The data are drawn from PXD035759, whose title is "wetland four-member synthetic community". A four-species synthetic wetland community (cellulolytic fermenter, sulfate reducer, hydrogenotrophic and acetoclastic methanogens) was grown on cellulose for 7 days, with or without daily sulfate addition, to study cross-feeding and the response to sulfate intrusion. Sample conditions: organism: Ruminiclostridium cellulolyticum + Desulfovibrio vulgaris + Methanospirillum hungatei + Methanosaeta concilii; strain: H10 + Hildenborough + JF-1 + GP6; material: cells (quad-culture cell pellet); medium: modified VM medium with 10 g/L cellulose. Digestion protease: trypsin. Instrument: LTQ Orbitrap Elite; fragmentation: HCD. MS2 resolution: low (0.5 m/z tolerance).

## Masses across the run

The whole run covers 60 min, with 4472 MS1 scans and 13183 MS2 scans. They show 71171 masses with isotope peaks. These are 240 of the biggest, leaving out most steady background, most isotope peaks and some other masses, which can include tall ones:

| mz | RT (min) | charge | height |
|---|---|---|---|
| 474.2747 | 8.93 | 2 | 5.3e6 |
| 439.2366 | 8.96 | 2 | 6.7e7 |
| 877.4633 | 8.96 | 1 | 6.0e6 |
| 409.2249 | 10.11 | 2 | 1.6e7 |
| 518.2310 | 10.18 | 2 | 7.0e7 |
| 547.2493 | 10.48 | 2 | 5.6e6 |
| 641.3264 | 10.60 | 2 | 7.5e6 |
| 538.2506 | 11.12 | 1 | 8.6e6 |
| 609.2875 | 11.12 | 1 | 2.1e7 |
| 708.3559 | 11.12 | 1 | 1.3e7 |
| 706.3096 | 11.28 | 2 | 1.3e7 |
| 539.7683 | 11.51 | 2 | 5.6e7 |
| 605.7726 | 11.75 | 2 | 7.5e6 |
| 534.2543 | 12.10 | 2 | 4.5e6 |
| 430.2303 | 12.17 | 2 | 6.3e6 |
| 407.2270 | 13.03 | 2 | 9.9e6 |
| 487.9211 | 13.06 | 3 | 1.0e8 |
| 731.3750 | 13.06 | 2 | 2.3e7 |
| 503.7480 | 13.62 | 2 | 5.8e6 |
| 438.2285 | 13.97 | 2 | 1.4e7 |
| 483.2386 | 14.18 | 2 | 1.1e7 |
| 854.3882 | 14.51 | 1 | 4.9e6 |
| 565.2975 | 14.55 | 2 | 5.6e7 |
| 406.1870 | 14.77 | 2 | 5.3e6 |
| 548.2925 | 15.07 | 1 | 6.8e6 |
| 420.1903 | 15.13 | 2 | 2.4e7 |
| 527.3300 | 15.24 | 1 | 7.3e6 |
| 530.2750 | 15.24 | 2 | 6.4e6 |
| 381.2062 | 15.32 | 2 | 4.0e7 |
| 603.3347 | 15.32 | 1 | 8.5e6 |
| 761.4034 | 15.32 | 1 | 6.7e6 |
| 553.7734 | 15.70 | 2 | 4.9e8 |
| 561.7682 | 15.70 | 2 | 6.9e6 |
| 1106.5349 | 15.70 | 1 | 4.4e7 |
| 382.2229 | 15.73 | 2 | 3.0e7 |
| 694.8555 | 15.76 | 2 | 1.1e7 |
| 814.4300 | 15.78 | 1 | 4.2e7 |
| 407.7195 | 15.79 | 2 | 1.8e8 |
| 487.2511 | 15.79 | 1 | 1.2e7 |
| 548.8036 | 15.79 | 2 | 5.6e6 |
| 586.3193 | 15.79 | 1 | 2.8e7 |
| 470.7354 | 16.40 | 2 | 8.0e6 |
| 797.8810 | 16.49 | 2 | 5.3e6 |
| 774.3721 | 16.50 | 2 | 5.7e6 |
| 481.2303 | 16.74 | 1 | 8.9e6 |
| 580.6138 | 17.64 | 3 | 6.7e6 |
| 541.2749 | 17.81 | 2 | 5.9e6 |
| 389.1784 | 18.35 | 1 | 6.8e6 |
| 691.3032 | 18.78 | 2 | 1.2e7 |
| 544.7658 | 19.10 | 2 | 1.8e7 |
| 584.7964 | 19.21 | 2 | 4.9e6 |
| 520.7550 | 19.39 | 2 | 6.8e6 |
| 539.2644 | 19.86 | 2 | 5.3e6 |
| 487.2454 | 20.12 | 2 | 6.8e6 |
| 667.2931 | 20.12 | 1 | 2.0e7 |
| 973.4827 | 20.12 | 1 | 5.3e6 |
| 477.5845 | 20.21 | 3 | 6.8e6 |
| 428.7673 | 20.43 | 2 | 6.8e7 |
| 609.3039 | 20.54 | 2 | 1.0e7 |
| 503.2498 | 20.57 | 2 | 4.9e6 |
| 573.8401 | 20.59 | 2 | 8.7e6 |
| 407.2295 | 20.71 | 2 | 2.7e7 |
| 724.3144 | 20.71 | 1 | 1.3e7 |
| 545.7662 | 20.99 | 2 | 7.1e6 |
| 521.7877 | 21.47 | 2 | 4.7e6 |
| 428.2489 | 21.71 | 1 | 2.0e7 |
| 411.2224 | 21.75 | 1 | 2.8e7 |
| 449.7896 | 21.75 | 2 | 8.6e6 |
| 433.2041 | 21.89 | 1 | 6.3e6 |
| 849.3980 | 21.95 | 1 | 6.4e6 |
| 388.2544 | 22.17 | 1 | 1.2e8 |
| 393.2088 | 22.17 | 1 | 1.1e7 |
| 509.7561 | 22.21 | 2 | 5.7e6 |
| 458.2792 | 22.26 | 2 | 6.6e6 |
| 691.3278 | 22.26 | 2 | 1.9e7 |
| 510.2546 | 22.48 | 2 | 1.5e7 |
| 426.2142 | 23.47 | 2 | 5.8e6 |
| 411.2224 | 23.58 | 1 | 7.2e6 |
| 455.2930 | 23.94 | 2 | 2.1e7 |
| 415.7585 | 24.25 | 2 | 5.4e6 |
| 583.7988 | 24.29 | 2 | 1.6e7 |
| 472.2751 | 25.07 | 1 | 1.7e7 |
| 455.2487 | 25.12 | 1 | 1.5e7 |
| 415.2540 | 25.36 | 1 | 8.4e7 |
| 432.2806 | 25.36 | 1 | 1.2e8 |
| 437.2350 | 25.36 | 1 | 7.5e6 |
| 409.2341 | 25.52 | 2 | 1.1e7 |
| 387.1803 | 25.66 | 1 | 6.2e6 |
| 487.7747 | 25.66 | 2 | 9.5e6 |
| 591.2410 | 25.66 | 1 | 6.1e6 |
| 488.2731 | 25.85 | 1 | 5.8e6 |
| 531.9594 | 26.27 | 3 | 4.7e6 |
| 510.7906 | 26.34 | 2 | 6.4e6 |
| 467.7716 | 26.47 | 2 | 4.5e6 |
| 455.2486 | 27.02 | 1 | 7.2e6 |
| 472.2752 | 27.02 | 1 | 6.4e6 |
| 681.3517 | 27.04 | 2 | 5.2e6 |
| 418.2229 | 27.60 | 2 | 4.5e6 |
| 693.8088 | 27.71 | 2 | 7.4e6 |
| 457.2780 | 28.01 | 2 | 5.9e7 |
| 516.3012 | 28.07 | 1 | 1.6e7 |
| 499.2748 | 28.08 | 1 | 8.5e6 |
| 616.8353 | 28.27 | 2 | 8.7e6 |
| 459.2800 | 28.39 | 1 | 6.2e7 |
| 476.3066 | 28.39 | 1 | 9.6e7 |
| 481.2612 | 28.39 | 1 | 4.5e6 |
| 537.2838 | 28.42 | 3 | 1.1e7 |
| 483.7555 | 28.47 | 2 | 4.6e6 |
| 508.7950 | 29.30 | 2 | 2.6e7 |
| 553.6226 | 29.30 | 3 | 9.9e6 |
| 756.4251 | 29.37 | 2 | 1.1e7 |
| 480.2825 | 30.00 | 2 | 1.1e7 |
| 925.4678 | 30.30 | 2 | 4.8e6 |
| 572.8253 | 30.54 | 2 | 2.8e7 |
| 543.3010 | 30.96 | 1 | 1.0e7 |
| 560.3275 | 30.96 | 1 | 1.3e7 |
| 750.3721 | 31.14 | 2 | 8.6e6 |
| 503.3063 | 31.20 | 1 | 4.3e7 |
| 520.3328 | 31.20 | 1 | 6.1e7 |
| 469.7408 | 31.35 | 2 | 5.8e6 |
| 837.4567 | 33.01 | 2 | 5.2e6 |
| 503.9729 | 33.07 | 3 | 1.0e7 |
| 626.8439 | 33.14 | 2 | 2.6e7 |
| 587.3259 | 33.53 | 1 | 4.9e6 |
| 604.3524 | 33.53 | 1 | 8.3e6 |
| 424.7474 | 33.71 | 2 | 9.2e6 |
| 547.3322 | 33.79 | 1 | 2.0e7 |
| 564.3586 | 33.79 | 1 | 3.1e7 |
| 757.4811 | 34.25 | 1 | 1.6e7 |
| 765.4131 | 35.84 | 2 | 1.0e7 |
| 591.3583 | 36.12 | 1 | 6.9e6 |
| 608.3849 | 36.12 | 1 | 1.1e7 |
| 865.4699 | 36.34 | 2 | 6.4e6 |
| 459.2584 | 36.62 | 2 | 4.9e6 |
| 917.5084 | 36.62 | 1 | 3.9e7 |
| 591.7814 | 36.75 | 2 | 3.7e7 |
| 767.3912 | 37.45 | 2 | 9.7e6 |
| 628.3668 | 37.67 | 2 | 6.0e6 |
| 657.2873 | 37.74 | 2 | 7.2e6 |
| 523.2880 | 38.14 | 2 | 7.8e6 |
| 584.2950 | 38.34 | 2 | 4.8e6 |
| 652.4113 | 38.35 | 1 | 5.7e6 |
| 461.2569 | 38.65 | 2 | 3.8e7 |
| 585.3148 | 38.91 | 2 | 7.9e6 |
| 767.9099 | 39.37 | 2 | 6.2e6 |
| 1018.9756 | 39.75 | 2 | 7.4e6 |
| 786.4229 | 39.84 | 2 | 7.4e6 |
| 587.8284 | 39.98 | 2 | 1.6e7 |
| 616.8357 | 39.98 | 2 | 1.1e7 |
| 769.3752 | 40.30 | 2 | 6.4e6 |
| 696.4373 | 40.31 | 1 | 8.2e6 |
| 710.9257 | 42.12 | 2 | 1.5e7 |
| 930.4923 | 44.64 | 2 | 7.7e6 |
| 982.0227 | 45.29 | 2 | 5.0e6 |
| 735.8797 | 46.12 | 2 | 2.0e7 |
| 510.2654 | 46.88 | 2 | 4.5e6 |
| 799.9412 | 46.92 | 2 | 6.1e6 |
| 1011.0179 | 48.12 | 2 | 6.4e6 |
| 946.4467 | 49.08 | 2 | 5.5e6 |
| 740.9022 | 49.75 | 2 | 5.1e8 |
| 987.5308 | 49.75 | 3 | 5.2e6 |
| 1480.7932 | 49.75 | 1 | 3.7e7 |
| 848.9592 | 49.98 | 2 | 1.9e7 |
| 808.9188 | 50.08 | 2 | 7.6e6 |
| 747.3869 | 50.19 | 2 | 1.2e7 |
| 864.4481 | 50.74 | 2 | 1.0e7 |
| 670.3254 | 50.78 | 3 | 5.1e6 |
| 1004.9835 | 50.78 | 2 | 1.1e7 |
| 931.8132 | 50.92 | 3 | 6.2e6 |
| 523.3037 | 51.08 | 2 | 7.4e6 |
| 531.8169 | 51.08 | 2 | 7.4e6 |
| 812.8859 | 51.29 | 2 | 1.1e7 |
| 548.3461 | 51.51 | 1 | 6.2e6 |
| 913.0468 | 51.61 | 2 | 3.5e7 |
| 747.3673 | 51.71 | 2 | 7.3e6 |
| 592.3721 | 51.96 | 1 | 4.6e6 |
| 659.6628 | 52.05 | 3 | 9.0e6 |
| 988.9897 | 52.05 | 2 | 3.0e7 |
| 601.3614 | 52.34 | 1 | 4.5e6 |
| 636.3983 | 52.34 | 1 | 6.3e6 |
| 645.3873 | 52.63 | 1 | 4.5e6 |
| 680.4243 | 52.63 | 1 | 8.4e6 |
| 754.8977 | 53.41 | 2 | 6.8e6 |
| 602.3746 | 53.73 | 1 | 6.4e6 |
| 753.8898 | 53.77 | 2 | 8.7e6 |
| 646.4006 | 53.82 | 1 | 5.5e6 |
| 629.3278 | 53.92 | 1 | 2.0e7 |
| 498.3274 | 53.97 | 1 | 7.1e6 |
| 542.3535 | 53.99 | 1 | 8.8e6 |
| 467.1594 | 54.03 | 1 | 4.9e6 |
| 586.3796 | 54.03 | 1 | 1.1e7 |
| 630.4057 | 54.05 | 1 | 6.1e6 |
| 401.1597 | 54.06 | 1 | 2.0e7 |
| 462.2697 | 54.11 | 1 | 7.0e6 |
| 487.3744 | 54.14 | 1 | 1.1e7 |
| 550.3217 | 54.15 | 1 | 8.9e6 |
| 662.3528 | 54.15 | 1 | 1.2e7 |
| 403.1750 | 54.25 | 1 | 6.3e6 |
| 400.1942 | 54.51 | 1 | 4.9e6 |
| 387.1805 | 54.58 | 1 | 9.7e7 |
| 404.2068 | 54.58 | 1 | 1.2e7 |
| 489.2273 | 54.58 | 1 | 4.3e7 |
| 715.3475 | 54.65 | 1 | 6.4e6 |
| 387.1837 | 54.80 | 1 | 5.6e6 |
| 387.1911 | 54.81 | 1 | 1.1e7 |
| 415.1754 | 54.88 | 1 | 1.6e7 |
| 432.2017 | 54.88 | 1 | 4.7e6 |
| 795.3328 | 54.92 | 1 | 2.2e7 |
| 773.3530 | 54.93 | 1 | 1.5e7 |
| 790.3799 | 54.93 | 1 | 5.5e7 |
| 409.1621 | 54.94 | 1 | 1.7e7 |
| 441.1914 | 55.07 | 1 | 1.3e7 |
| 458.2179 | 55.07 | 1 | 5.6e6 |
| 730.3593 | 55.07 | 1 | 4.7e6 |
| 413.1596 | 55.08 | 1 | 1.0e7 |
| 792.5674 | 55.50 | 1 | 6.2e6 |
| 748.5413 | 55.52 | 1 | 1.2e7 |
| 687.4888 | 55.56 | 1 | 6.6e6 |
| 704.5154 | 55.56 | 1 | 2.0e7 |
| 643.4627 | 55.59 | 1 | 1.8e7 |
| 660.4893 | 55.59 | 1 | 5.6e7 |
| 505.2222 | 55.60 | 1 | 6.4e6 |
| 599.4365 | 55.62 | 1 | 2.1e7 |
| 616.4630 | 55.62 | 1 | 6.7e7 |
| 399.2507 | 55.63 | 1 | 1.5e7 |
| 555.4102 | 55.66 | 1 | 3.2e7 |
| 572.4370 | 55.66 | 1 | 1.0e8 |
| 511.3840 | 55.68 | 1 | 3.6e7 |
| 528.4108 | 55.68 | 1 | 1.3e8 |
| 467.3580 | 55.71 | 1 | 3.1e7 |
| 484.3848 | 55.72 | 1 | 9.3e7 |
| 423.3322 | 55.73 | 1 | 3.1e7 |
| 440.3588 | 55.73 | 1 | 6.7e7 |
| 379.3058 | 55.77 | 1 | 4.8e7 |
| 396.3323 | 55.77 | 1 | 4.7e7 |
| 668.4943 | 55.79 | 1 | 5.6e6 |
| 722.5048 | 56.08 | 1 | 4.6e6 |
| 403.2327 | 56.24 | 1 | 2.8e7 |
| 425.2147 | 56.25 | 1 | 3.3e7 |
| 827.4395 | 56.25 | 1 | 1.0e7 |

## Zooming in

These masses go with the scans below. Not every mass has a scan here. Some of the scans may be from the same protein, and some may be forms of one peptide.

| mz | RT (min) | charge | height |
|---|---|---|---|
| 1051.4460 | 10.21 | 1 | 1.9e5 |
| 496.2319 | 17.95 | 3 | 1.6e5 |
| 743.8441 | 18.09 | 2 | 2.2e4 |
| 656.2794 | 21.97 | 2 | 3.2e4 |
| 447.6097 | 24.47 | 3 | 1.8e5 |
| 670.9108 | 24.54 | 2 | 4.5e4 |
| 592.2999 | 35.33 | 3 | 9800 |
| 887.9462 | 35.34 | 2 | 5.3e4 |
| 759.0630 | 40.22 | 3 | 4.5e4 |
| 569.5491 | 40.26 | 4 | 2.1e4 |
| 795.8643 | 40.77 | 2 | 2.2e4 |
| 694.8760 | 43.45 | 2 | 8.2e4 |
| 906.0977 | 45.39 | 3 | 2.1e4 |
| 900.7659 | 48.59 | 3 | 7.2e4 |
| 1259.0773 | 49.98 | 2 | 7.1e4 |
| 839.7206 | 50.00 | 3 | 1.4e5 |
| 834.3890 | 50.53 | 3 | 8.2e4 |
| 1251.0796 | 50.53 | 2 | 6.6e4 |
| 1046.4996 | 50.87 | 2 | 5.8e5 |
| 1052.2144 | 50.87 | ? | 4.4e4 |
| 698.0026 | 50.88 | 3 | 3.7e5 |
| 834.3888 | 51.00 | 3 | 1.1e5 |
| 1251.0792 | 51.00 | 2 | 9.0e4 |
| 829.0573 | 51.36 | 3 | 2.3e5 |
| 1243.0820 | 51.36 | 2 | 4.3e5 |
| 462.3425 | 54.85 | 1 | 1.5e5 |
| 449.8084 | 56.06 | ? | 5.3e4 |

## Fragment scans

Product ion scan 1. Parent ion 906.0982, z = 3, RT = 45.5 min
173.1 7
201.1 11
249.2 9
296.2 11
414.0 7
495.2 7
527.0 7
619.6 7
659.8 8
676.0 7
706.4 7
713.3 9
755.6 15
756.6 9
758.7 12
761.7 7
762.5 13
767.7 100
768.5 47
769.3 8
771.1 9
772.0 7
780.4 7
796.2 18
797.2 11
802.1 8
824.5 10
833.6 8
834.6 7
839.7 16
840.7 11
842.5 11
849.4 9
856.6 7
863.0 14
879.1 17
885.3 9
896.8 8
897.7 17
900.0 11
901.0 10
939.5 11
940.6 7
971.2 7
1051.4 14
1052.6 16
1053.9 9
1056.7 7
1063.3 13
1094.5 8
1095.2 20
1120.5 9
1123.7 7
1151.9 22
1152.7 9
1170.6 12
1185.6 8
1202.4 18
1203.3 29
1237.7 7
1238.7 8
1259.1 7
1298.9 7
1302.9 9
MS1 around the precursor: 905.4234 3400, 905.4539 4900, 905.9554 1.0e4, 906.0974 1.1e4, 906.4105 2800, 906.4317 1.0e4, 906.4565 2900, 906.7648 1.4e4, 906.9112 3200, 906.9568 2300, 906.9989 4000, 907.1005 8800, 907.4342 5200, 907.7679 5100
Explained peaks:
y7 824.5
y8 939.5
y9 1052.6
y9^2+ 527.0
y10 1123.7
y11 1237.7
y11^2+ 619.6
y12^2+ 676.0
y16^2+ 863.0
y20^2+ 1094.5
y21^2+ 1151.9
y22^2+ 1202.4
y23^3+ 839.7
b2 201.1
b3-H2O 296.2
b7-H2O 713.3
b21-H2O^2+ 1120.5
a2 173.1
y19^2+ or a10 1051.4
y8 iso1 940.6
Shortlist:
* ISLTNSDM[Oxidation]NSDGDINALDFAM[Oxidation]LKAK: 99%

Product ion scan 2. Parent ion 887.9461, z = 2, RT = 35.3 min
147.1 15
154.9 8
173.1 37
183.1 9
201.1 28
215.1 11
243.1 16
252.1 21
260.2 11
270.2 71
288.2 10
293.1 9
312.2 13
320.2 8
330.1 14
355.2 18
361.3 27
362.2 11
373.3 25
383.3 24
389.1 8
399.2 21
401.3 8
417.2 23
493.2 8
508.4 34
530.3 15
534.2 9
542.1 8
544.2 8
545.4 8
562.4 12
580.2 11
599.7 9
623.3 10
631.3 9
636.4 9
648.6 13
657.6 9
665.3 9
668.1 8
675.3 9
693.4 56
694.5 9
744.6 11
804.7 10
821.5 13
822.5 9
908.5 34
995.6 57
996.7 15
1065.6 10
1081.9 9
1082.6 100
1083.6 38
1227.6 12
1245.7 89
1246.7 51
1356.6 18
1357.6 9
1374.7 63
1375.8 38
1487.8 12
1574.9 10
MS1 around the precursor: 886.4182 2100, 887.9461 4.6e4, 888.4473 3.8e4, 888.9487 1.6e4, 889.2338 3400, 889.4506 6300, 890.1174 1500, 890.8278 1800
Explained peaks:
y1 147.1
y3 361.3
y4 508.4
y5 636.4
y7 821.5
y8 908.5
y9 995.6
y10 1082.6
y10^2+ 542.1
y11 1245.7
y11^2+ 623.3
y12 1374.7
y13 1487.8
y13^2+ 744.6
y14 1574.9
b2 201.1
b3 288.2
b4 401.3
b5 530.3
y11-H2O 1227.6
y12-H2O 1356.6
b2-H2O 183.1
b3-H2O 270.2
b4-H2O 383.3
b6-H2O 675.3
a2 173.1
a4 373.3
y2 or a3 260.2
y6 or b6 693.4
y10-NH3 or b10-NH3 1065.6
y9 iso1 996.7
y10 iso1 1083.6
y11 iso1 1246.7
y12 iso1 1375.8
Shortlist:
* ISSIEYSSSQGQFTLK: 99%

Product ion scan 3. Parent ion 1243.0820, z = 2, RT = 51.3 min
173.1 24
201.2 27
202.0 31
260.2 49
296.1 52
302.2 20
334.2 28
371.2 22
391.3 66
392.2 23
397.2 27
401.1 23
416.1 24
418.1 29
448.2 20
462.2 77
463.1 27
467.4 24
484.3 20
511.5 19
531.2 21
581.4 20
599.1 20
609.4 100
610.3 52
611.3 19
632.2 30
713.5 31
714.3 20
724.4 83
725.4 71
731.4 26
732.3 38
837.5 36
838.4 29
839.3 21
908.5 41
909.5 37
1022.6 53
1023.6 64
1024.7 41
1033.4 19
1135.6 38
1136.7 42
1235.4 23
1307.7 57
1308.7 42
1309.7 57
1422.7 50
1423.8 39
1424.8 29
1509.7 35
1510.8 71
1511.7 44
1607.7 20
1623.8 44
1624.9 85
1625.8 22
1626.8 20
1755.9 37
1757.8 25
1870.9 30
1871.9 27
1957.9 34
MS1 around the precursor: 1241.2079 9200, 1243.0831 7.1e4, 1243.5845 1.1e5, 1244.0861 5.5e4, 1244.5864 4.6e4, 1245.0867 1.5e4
Explained peaks:
y2 260.2
y3 391.3
y4 462.2
y5 609.4
y6 724.4
y7 837.5
y8 908.5
y9 1022.6
y10 1135.6
y12 1307.7
y13 1422.7
y14 1509.7
y15 1623.8
b2 201.2
b7 731.4
b12 1235.4
b3-H2O 296.1
b4-H2O 397.2
b5-H2O 511.5
b7-H2O 713.5
a2 173.1
y3 iso1 392.2
y4 iso1 463.1
y5 iso1 610.3
y12 iso1 1308.7
y13 iso1 1423.8
Shortlist:
* ISLTNSDMNSDGDINALDFAMLK: 99%

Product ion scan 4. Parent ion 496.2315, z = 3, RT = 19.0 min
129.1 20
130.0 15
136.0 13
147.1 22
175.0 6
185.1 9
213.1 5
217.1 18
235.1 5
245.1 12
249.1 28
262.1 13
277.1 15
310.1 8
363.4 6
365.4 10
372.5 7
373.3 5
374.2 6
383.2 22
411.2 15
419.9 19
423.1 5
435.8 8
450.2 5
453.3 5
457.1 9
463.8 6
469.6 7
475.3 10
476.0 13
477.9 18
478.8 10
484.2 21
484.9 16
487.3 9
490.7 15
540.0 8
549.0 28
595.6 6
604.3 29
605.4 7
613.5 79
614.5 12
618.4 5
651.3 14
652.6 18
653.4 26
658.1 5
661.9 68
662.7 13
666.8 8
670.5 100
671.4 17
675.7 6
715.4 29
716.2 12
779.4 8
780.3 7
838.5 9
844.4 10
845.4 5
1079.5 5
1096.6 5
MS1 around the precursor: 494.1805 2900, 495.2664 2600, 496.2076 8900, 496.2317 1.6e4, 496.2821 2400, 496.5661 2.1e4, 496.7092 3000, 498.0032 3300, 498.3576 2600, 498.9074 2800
Explained peaks:
y1 147.1
y2 310.1
y3 411.2
y7 838.5
y7^2+ 419.9
y8^2+ 484.2
y9 1096.6
y9^2+ 549.0
y10^2+ 613.5
y11^2+ 670.5
b2 262.1
y1-H2O 129.1
y9-NH3 1079.5
y10-H2O^2+ 604.3
b2-NH3 245.1
b3-NH3 374.2
imm Y 136.0
Shortlist:
* FNEEEGVRDTYK: 99%

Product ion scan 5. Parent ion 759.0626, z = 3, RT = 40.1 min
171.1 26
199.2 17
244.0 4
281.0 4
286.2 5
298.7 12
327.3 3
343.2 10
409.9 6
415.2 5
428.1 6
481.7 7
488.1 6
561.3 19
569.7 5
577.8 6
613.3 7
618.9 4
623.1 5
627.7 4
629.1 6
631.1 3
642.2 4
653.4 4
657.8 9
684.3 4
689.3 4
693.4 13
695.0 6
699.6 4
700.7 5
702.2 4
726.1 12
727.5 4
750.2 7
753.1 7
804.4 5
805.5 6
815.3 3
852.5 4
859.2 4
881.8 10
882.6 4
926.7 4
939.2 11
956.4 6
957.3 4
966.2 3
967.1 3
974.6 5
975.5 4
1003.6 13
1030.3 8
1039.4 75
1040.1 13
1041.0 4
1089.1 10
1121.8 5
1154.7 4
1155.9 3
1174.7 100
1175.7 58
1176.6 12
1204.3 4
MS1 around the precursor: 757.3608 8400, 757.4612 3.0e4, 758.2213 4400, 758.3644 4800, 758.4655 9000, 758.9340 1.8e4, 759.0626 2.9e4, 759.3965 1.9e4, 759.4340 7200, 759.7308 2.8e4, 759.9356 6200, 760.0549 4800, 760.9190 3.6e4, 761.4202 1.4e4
Explained peaks:
y5 561.3
y6 689.3
y7 804.4
y9 974.6
y10 1121.8
y11^2+ 618.9
y16^2+ 881.8
y17^2+ 939.2
y18^2+ 1003.6
y19^3+ 693.4
y20^3+ 726.1
b2 199.2
b11 1154.7
b11^2+ 577.8
a2 171.1
y19^2+ or b10 1039.4
y9 iso1 975.5
Shortlist:
* VVAENADRLADFGLDKPSMVK: 99%

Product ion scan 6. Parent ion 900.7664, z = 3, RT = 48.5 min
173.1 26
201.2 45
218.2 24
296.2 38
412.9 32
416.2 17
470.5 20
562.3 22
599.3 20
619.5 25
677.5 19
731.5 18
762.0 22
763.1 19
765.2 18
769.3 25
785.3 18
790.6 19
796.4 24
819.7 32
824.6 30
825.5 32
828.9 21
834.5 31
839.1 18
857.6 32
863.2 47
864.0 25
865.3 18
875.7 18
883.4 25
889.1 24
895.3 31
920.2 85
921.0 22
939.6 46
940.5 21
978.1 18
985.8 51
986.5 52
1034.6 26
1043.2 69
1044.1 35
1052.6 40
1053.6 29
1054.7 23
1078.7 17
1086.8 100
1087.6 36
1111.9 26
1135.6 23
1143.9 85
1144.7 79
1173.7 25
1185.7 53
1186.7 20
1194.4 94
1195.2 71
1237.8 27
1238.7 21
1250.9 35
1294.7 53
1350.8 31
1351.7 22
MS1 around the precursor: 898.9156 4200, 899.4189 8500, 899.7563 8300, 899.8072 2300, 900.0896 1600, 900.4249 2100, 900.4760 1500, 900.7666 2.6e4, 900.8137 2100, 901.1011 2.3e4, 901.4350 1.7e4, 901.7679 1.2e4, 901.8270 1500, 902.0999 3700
Relative to scan 1, the neutral mass is about 16.00 Da lighter. The peaks in common include scan 1's b2, y7, y8, y9, y11, y11^2+ and y16^2+. Shifted by that mass, divided by the ion's charge: that scan's y20^2+ to 1086.8, y21^2+ to 1143.9, y22^2+ to 1194.4.
Explained peaks:
y2 218.2
y6 677.5
y7 824.6
y7^2+ 412.9
y8 939.6
y8^2+ 470.5
y9 1052.6
y10^2+ 562.3
y11 1237.8
y11^2+ 619.5
y12 1350.8
y14^2+ 762.0
y15^2+ 819.7
y16^2+ 863.2
y17^2+ 920.2
y18^2+ 985.8
y19^2+ 1043.2
y20^2+ 1086.8
y21^2+ 1143.9
y22^2+ 1194.4
y22^3+ 796.4
y23^2+ 1250.9
b2 201.2
b7 731.5
y23^3+ or a8 834.5
y8 iso1 940.5
y9 iso1 1053.6
y11 iso1 1238.7
y12 iso1 1351.7
Shortlist:
* ISLTNSDMNSDGDINALDFAM[Oxidation]LKAK: 99%

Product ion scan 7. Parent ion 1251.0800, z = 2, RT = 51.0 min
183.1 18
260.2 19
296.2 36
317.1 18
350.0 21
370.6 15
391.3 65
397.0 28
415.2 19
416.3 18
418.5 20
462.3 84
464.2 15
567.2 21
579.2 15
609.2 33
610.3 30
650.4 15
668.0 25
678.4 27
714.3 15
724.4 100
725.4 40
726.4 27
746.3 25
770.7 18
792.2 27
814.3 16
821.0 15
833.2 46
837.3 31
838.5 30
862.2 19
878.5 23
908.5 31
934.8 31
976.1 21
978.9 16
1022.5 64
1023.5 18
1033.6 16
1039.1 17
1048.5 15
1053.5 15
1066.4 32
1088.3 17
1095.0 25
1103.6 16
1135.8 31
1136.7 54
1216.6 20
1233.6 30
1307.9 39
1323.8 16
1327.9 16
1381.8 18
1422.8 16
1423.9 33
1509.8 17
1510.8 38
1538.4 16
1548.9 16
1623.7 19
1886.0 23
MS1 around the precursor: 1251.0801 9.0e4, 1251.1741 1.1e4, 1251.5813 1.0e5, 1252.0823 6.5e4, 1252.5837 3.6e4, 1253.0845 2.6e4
Relative to scan 3, the neutral mass is about 16.00 Da heavier. Shared peaks include that scan's y7, y8, y9, y10, y12, y13, y14 and y15.
Explained peaks:
y2 260.2
y3 391.3
y4 462.3
y5 609.2
y6 724.4
y7 837.3
y8 908.5
y9 1022.5
y10 1135.8
y12 1307.9
y13 1422.8
y14 1509.8
y15 1623.7
y17 1886.0
b4 415.2
b8 878.5
b2-H2O 183.1
b3-H2O 296.2
b7-NH3 714.3
b12-H2O or y11-NH3 1233.6
y6 iso1 725.4
y9 iso1 1023.5
Shortlist:
* ISLTNSDM[Oxidation]NSDGDINALDFAMLK: 99%

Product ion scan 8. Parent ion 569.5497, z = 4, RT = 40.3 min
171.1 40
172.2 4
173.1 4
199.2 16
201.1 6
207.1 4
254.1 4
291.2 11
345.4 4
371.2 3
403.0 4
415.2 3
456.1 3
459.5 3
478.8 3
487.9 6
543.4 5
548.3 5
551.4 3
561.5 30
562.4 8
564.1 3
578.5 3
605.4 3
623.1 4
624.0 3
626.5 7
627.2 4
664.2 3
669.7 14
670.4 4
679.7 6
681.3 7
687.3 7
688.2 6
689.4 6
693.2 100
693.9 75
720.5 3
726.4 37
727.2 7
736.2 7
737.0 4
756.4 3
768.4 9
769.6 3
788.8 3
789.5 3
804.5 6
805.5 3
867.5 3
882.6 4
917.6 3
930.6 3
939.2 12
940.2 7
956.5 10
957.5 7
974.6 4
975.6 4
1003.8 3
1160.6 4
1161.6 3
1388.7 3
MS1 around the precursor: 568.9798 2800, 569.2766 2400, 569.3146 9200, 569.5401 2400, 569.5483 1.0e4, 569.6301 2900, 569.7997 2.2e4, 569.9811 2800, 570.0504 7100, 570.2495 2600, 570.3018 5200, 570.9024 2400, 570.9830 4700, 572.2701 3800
The same neutral mass as scan 5, at another charge and at about the same time. Recurring here: that scan's b2, y7, y9, y17^2+, y18^2+, y19^3+ and y20^3+.
Explained peaks:
y7 804.5
y8 917.6
y9 974.6
y17^2+ 939.2
y18^2+ 1003.8
y18^3+ 669.7
y19^3+ 693.2
y20^3+ 726.4
b2 199.2
y5-H2O 543.4
y9-H2O 956.5
a2 171.1
y10^2+ or y5 561.5
y7 iso1 805.5
y9-H2O iso1 957.5
Shortlist:
* VVAENADRLADFGLDKPSMVK: 99%

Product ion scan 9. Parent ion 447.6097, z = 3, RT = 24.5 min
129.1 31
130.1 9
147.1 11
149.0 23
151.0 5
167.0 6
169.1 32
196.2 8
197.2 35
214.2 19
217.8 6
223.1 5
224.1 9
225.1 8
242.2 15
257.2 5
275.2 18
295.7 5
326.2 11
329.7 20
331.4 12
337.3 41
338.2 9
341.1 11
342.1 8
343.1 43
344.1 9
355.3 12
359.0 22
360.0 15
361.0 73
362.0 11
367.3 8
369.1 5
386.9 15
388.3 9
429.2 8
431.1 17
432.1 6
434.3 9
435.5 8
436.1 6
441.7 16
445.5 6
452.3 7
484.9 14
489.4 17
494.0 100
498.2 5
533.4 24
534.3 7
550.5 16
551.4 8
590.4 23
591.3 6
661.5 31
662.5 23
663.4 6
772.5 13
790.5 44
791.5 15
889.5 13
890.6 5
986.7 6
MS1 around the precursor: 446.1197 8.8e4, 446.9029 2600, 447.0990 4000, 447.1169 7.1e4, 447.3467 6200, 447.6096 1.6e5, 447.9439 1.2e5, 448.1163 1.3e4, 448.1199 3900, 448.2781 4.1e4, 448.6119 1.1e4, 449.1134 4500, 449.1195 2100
Explained peaks:
y1 147.1
y2 275.2
y3 388.3
y4 489.4
y5 590.4
y5^2+ 295.7
y6 661.5
y6^2+ 331.4
y7 790.5
y8 889.5
y8^2+ 445.5
y9 986.7
y9^2+ 494.0
y9^3+ 329.7
y10^2+ 550.5
b2 242.2
b3 355.3
b4 452.3
y1-H2O 129.1
y2-H2O 257.2
y7-H2O 772.5
y7-H2O^2+ 386.9
y9-H2O^2+ 484.9
b2-H2O 224.1
b3-H2O 337.3
b4-H2O 434.3
b5-H2O 533.4
a2 214.2
b7-H2O^2+ or y10^3+ 367.3
parent-H2O^3+ 441.7
y5 iso1 591.3
y7 iso1 791.5
y8 iso1 890.6
Shortlist:
* QILPVEATTIKK: 99%

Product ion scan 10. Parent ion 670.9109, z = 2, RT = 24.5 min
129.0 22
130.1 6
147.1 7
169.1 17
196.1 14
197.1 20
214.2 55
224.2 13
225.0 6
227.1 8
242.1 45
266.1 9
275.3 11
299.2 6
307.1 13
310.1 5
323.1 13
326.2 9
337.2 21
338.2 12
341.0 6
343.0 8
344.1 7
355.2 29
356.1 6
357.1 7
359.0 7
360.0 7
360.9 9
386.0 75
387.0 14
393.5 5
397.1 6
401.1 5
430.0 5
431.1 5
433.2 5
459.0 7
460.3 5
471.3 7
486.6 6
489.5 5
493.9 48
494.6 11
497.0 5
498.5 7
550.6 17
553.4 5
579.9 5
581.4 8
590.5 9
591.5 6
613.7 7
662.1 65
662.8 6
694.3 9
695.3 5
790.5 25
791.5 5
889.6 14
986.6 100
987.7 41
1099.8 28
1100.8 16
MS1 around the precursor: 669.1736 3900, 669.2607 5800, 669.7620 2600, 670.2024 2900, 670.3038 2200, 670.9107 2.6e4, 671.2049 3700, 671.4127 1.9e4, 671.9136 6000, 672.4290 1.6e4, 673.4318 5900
Same neutral mass as scan 9, in a different charge state and at about the same time. Shared peaks include scan 9's y2, y4, y5, y7, y8, y9, y9^2+ and y10^2+.
Explained peaks:
y1 147.1
y2 275.3
y4 489.5
y5 590.5
y7 790.5
y8 889.6
y9 986.6
y9^2+ 493.9
y10 1099.8
y10^2+ 550.6
b2 242.1
b3 355.2
y1-H2O 129.0
y4-H2O 471.3
b2-H2O 224.2
b3-H2O 337.2
a2 214.2
parent-H2O^2+ 662.1
b3 iso1 356.1
y7 iso1 791.5
y9 iso1 987.7
y10 iso1 1100.8
Shortlist:
* QILPVEATTIKK: 99%

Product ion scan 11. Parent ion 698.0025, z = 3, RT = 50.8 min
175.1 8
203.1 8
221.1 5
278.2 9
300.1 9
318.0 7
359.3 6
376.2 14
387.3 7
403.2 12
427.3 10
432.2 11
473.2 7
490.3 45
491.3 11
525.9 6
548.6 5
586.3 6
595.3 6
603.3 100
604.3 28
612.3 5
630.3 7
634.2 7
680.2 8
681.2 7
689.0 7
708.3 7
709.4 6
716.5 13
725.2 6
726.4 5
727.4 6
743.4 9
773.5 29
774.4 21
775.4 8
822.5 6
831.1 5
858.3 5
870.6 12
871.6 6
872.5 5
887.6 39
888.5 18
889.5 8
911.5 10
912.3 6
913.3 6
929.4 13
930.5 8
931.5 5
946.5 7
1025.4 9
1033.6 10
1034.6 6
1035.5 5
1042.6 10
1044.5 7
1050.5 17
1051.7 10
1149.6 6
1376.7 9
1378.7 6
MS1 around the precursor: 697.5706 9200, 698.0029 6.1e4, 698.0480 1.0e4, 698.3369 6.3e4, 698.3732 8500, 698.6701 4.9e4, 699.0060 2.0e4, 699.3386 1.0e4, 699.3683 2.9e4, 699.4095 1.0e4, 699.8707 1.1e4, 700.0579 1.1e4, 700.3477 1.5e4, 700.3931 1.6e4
Explained peaks:
y3 376.2
y4 490.3
y5 603.3
y6 716.5
y7 773.5
y7^2+ 387.3
y8 887.6
y9 1050.5
y9^2+ 525.9
y15^2+ 831.1
b2 203.1
b3 318.0
b4 432.2
b6 630.3
b7 743.4
b8 858.3
b9 929.4
b10 1042.6
b13 1376.7
b13^2+ 689.0
y4-NH3 473.2
y5-NH3 586.3
y8-NH3 870.6
y9-NH3 1033.6
b3-H2O 300.1
b6-H2O 612.3
b9-H2O 911.5
y1 or a2 175.1
y4 iso1 491.3
y5 iso1 604.3
y8-NH3 iso1 871.6
y8 iso1 888.5
b9-H2O iso1 912.3
b9 iso1 930.5
y9-NH3 iso1 1034.6
y9 iso1 1051.7
Shortlist:
* SDDNPTIDALYNGILNSNR: 99%

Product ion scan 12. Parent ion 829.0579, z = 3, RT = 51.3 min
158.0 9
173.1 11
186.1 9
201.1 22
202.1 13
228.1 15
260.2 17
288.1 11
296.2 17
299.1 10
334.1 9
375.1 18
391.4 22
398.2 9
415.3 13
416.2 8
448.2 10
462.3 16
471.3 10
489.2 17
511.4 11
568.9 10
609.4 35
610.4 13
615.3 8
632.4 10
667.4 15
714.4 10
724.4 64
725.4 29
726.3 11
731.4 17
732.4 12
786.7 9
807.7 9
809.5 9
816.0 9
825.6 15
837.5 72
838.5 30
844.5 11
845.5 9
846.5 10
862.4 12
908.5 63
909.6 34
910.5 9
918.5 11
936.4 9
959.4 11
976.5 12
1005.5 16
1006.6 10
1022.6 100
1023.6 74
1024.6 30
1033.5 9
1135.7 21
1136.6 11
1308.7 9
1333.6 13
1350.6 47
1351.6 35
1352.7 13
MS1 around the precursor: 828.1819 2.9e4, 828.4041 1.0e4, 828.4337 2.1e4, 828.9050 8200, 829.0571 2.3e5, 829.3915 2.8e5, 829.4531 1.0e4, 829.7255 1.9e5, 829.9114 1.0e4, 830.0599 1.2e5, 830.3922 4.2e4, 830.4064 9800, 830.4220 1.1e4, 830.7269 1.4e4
Same neutral mass as scan 3, at another charge and at about the same time. Shared peaks include scan 3's y3, y4, y5, y6, y7, y8, y9 and y10.
Explained peaks:
y2 260.2
y3 391.4
y4 462.3
y5 609.4
y6 724.4
y7 837.5
y8 908.5
y9 1022.6
y10 1135.7
b2 201.1
b4 415.3
b7 731.4
b8 862.4
b9 976.5
b13 1350.6
y9-NH3 1005.5
b3-H2O 296.2
b5-H2O 511.4
b7-NH3 714.4
b8-H2O 844.5
b9-NH3 959.4
b16-H2O^2+ 816.0
y5 iso1 610.4
y6 iso1 725.4
y7 iso1 838.5
y8 iso1 909.6
y9-NH3 iso1 1006.6
y9 iso1 1023.6
y10 iso1 1136.6
b13 iso1 1351.6
Shortlist:
* ISLTNSDMNSDGDINALDFAMLK: 99%

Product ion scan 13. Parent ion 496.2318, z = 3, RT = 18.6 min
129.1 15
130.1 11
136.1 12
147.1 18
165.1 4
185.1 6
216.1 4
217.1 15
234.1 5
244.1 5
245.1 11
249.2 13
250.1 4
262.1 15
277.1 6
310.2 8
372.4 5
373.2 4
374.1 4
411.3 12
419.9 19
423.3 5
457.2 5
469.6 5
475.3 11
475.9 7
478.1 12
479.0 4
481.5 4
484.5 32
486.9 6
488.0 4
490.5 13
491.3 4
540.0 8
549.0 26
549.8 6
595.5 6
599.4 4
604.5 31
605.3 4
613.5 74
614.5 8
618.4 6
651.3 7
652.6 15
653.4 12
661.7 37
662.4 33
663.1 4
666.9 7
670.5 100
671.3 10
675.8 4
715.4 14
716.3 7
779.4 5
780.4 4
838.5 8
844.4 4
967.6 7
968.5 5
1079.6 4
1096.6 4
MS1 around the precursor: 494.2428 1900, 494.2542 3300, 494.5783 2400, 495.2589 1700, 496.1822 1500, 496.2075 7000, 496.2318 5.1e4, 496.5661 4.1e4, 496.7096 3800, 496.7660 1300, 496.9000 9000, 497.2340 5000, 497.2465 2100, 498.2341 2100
Same precursor as scan 4 and at about the same time. The peaks in common include scan 4's y3, y7, y7^2+, y8^2+, y9, y9^2+, y10^2+ and y11^2+.
Explained peaks:
y1 147.1
y2 310.2
y3 411.3
y7 838.5
y7^2+ 419.9
y8 967.6
y8^2+ 484.5
y9 1096.6
y9^2+ 549.0
y10^2+ 613.5
y11^2+ 670.5
b2 262.1
b8^2+ 481.5
y1-H2O 129.1
y8-H2O^2+ 475.3
y9-H2O^2+ 540.0
y10-H2O^2+ 604.5
b2-H2O 244.1
b2-NH3 245.1
b3-NH3 374.1
a2 234.1
parent-H2O^3+ 490.5
imm Y 136.1
y8 iso1 968.5
Shortlist:
* FNEEEGVRDTYK: 99%

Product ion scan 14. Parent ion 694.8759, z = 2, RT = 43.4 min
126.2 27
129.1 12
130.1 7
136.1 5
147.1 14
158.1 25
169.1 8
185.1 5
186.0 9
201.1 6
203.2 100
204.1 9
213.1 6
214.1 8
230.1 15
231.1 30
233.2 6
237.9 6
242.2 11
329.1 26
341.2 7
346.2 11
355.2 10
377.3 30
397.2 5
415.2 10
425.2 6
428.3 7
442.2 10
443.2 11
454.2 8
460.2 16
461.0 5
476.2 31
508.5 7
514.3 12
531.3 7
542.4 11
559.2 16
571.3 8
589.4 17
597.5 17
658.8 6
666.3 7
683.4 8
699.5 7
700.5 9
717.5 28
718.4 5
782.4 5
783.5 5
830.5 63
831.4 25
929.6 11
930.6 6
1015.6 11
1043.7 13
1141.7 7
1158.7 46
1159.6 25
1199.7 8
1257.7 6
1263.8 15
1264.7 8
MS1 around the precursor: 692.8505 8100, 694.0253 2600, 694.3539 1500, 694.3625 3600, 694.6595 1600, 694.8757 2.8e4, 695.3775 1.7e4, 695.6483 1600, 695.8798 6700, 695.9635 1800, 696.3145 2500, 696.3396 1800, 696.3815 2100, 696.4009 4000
Explained peaks:
y1 147.1
y3 377.3
y4 476.2
y5 589.4
y6 717.5
y7 830.5
y8 929.6
y9 1043.7
y10 1158.7
y11 1257.7
b2 231.1
b3 346.2
b4 460.2
b5 559.2
y1-H2O 129.1
y5-H2O 571.3
y6-H2O 699.5
y10-NH3 1141.7
b2-H2O 213.1
b2-NH3 214.1
b3-NH3 329.1
b4-H2O 442.2
b4-NH3 443.2
b5-NH3 542.4
b7-H2O 782.4
b7-NH3 783.5
a2 203.2
a5 531.3
b4 iso1 461.0
y6 iso1 718.4
y7 iso1 831.4
y8 iso1 930.6
y10 iso1 1159.6
Shortlist:
* MVDNVIQIVTEK: 99%

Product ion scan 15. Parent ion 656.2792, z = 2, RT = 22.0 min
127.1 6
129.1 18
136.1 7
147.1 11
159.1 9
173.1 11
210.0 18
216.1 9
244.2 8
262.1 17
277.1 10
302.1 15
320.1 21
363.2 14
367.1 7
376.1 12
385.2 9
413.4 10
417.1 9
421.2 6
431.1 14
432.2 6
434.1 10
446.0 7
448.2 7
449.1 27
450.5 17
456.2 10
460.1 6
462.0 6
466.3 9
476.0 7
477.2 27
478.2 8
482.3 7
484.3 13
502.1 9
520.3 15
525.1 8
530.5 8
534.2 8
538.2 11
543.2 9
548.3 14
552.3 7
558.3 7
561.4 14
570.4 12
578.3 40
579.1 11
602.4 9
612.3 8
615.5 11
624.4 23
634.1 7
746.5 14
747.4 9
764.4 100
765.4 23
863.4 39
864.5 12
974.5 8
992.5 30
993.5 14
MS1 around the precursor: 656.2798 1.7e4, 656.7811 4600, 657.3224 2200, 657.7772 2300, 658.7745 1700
Explained peaks:
y1 147.1
y2 262.1
y3 363.2
y4 477.2
y5 578.3
y6 764.4
y7 863.4
y8 992.5
y9^2+ 570.4
b2 173.1
b3 320.1
b4 449.1
b5 548.3
y1-H2O 129.1
y2-H2O 244.2
y4-NH3 460.1
y8-H2O 974.5
b3-H2O 302.1
b4-H2O 431.1
a4 421.2
a5 520.3
imm W 159.1
y4 iso1 478.2
y5 iso1 579.1
y6 iso1 765.4
y7 iso1 864.5
y8 iso1 993.5
Shortlist:
* DGM[Oxidation]EVWTNTDK: 99%

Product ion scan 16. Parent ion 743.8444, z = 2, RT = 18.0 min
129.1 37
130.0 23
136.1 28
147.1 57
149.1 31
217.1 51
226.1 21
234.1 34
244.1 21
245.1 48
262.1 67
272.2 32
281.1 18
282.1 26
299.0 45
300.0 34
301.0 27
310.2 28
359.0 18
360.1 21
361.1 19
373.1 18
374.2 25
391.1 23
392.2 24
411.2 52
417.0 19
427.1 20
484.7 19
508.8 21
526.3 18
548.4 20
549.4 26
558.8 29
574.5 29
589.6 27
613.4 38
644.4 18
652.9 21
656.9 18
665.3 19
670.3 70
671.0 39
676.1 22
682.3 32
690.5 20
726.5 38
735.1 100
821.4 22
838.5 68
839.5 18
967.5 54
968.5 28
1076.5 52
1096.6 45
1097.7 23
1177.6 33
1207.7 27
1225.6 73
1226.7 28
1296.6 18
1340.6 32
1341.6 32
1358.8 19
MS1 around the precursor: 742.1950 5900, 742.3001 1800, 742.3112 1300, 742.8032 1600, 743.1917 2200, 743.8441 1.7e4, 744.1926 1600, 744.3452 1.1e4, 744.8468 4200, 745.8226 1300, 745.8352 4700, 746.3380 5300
Same neutral mass as scan 13, at another charge. Shared peaks include that scan's y2, y3, y7, y8, y8^2+, y9, y10^2+ and y11^2+.
Explained peaks:
y1 147.1
y2 310.2
y3 411.2
y4 526.3
y5 682.3
y7 838.5
y8 967.5
y8^2+ 484.7
y9 1096.6
y10 1225.6
y10^2+ 613.4
y11^2+ 670.3
b2 262.1
b3 391.1
b9 1076.5
b10 1177.6
b11 1340.6
y1-H2O 129.1
y5-NH3 665.3
y7-NH3 821.4
y10-H2O 1207.7
b2-H2O 244.1
b2-NH3 245.1
b3-NH3 374.2
a2 234.1
parent-H2O^2+ 735.1
imm Y 136.1
y7 iso1 839.5
y8 iso1 968.5
y9 iso1 1097.7
y10 iso1 1226.7
b11 iso1 1341.6
Shortlist:
* FNEEEGVRDTYK: 99%

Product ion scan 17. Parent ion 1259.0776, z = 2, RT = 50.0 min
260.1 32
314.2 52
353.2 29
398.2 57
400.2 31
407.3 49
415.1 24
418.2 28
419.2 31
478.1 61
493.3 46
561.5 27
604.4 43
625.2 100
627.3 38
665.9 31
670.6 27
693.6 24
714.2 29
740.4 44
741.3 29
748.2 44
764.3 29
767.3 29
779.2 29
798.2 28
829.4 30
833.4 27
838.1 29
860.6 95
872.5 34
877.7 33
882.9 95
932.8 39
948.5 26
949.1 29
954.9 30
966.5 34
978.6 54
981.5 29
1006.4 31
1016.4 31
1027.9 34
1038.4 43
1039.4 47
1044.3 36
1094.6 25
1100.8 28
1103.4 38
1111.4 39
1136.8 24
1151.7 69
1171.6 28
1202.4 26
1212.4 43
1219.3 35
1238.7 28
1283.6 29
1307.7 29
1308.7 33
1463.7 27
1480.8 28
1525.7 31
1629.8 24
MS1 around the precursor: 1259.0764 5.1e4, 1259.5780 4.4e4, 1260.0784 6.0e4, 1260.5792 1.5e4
Against scan 7, the neutral mass is about 16.00 Da heavier. The peaks in common include that scan's b4 and y2. Shifted by that mass: scan 7's y3 to 407.3, y4 to 478.1, y5 to 625.2, y6 to 740.4, y9 to 1038.4.
Explained peaks:
y2 260.1
y3 407.3
y4 478.1
y5 625.2
y6 740.4
y9 1038.4
y10 1151.7
y14 1525.7
y22^2+ 1202.4
b3 314.2
b4 415.1
b7-NH3 714.2
Shortlist:
* ISLTNSDM[Oxidation]NSDGDINALDFAM[Oxidation]LK: 99%

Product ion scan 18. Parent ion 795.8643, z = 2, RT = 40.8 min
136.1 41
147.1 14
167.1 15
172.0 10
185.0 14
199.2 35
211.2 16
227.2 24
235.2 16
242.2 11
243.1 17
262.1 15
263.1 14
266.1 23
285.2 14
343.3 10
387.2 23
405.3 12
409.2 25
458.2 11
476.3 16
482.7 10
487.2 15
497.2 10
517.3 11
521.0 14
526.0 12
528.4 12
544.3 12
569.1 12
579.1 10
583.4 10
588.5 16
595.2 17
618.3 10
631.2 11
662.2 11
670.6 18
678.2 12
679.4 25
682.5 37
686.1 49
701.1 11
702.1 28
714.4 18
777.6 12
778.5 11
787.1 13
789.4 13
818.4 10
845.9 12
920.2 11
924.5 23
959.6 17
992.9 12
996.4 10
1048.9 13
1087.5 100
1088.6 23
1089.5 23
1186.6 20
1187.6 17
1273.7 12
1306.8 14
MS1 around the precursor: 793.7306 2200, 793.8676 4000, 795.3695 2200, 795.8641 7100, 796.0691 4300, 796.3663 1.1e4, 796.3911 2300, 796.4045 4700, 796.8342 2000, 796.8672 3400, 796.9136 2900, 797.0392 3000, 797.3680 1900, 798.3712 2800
Explained peaks:
y1 147.1
y2 262.1
y3 409.2
y4 595.2
y5 682.5
y7 924.5
y8 1087.5
y8^2+ 544.3
y9 1186.6
y10 1273.7
y11^2+ 686.1
y12^2+ 714.4
b4 405.3
b9 996.4
b4-H2O 387.2
a5 476.3
parent-H2O^2+ 787.1
y8 iso1 1088.6
y9 iso1 1187.6
Shortlist:
* YGPSVYNQSWFDK: 99%

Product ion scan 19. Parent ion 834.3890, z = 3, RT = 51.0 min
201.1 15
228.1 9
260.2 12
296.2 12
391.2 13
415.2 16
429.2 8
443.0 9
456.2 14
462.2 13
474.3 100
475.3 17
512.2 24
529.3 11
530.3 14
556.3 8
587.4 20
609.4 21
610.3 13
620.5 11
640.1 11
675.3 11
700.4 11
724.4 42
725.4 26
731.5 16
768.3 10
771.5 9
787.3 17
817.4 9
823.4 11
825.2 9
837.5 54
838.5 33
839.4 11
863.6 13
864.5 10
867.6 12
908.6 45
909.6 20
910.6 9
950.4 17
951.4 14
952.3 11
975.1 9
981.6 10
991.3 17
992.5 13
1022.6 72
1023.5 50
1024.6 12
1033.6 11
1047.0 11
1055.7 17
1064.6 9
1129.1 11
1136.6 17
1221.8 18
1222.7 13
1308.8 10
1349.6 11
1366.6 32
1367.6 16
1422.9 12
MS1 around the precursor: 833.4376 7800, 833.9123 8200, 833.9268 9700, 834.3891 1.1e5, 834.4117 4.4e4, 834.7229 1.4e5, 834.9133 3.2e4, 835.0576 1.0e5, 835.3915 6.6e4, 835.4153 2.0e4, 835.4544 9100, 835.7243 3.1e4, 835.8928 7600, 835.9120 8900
Same neutral mass as scan 7, at another charge and at about the same time. The peaks in common include scan 7's y3, y4, y5, y6, y7, y8, y9 and y13.
Explained peaks:
y2 260.2
y3 391.2
y4 462.2
y5 609.4
y6 724.4
y7 837.5
y8 908.6
y9 1022.6
y13 1422.9
b2 201.1
b4 415.2
b5 529.3
b13 1366.6
b3-H2O 296.2
b20-H2O^2+ 1047.0
b7 or b14-H2O^2+ 731.5
y7 iso1 838.5
y8 iso1 909.6
y9 iso1 1023.5
b13 iso1 1367.6
Shortlist:
* ISLTNSDM[Oxidation]NSDGDINALDFAMLK: 99%

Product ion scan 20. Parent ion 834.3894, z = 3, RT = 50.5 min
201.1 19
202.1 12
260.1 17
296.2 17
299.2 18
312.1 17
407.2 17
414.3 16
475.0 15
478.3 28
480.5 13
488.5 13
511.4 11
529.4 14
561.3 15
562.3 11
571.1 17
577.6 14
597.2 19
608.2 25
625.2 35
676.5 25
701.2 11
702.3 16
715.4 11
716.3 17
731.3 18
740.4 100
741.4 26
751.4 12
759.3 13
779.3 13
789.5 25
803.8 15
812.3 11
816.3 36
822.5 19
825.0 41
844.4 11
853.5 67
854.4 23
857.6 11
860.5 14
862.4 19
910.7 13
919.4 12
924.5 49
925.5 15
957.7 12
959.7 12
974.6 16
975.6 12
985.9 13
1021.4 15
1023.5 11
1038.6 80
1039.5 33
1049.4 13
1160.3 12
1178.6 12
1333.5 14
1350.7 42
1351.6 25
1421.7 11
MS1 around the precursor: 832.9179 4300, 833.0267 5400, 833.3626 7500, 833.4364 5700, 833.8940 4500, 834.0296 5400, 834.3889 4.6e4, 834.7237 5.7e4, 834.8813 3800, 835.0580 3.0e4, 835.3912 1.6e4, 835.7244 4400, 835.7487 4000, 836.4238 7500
The same precursor as scan 19 and at about the same time. A modification may sit on another residue here, which would move the fragments between the two sites. Recurring here: scan 19's b2, b5 and y2.
Explained peaks:
y2 260.1
y3 407.2
y4 478.3
y5 625.2
y6 740.4
y7 853.5
y8 924.5
y9 1038.6
b2 201.1
b5 529.4
b7 731.3
b8 862.4
b13 1350.7
b15^2+ 789.5
b16^2+ 825.0
b3-H2O 296.2
b8-H2O 844.4
b13-NH3 1333.5
b16-H2O^2+ 816.3
y6 iso1 741.4
y7 iso1 854.4
y8 iso1 925.5
y9 iso1 1039.5
b13 iso1 1351.6
Shortlist:
* ISLTNSDMNSDGDINALDFAM[Oxidation]LK: 99%

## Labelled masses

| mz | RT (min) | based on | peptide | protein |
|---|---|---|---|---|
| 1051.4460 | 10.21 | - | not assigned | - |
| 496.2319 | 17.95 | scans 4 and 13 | FNEEEGVRDTYK | DUF4340 domain-containing protein (B8I5A5) |
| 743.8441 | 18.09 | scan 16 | FNEEEGVRDTYK | DUF4340 domain-containing protein (B8I5A5) |
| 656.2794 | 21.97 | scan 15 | DGM[Oxidation]EVWTNTDK | Hydrogenase, Fe-only (B8I4Y6) |
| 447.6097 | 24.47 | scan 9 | QILPVEATTIKK | DUF4340 domain-containing protein (B8I5A5) |
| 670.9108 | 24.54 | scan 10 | QILPVEATTIKK | DUF4340 domain-containing protein (B8I5A5) |
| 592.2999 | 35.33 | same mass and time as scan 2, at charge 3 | ISSIEYSSSQGQFTLK | DUF4340 domain-containing protein (B8I5A5) |
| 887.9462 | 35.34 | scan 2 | ISSIEYSSSQGQFTLK | DUF4340 domain-containing protein (B8I5A5) |
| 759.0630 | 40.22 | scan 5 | VVAENADRLADFGLDKPSMVK | DUF4340 domain-containing protein (B8I5A5) |
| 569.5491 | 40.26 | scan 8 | VVAENADRLADFGLDKPSMVK | DUF4340 domain-containing protein (B8I5A5) |
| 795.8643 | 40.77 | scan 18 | YGPSVYNQSWFDK | cellulase (B8I7W1) |
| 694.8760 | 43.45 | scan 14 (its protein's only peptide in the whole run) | MVDNVIQIVTEK | DNA polymerase beta domain protein region (B8I7N4) (rests on one peptide) |
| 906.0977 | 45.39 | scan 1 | ISLTNSDM[Oxidation]NSDGDINALDFAM[Oxidation]LKAK | cellulase (B8I7W1) |
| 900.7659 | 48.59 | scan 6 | ISLTNSDMNSDGDINALDFAM[Oxidation]LKAK | cellulase (B8I7W1) |
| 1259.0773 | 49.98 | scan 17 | ISLTNSDM[Oxidation]NSDGDINALDFAM[Oxidation]LK | cellulase (B8I7W1) |
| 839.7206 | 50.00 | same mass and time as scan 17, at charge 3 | ISLTNSDM[Oxidation]NSDGDINALDFAM[Oxidation]LK | cellulase (B8I7W1) |
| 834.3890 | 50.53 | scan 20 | ISLTNSDMNSDGDINALDFAM[Oxidation]LK | cellulase (B8I7W1) |
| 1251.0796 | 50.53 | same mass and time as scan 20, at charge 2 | ISLTNSDMNSDGDINALDFAM[Oxidation]LK | cellulase (B8I7W1) |
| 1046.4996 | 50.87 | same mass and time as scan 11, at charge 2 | SDDNPTIDALYNGILNSNR | Hydrogenase, Fe-only (B8I4Y6) |
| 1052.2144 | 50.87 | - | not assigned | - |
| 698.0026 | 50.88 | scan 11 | SDDNPTIDALYNGILNSNR | Hydrogenase, Fe-only (B8I4Y6) |
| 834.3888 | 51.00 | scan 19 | ISLTNSDM[Oxidation]NSDGDINALDFAMLK | cellulase (B8I7W1) |
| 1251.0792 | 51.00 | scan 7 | ISLTNSDM[Oxidation]NSDGDINALDFAMLK | cellulase (B8I7W1) |
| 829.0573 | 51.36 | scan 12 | ISLTNSDMNSDGDINALDFAMLK | cellulase (B8I7W1) |
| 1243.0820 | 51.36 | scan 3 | ISLTNSDMNSDGDINALDFAMLK | cellulase (B8I7W1) |
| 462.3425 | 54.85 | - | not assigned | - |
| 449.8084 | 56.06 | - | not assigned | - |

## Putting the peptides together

- Scans 1, 3, 6, 7, 12, 17, 18, 19 and 20: 3 peptides of cellulase (Ccel_0740, B8I7W1). These scans cover residues 332-344 and 506-530 of its 534 residues.
- Scans 2, 4, 5, 8, 9, 10, 13 and 16: 4 peptides of DUF4340 domain-containing protein (Ccel_0298, B8I5A5). These scans cover residues 55-70, 106-126, 181-192 and 451-462 of its 472 residues.
- Scans 11 and 15: 2 peptides of Hydrogenase, Fe-only (Ccel_2303, B8I4Y6). These scans cover residues 67-77 and 535-553 of its 562 residues.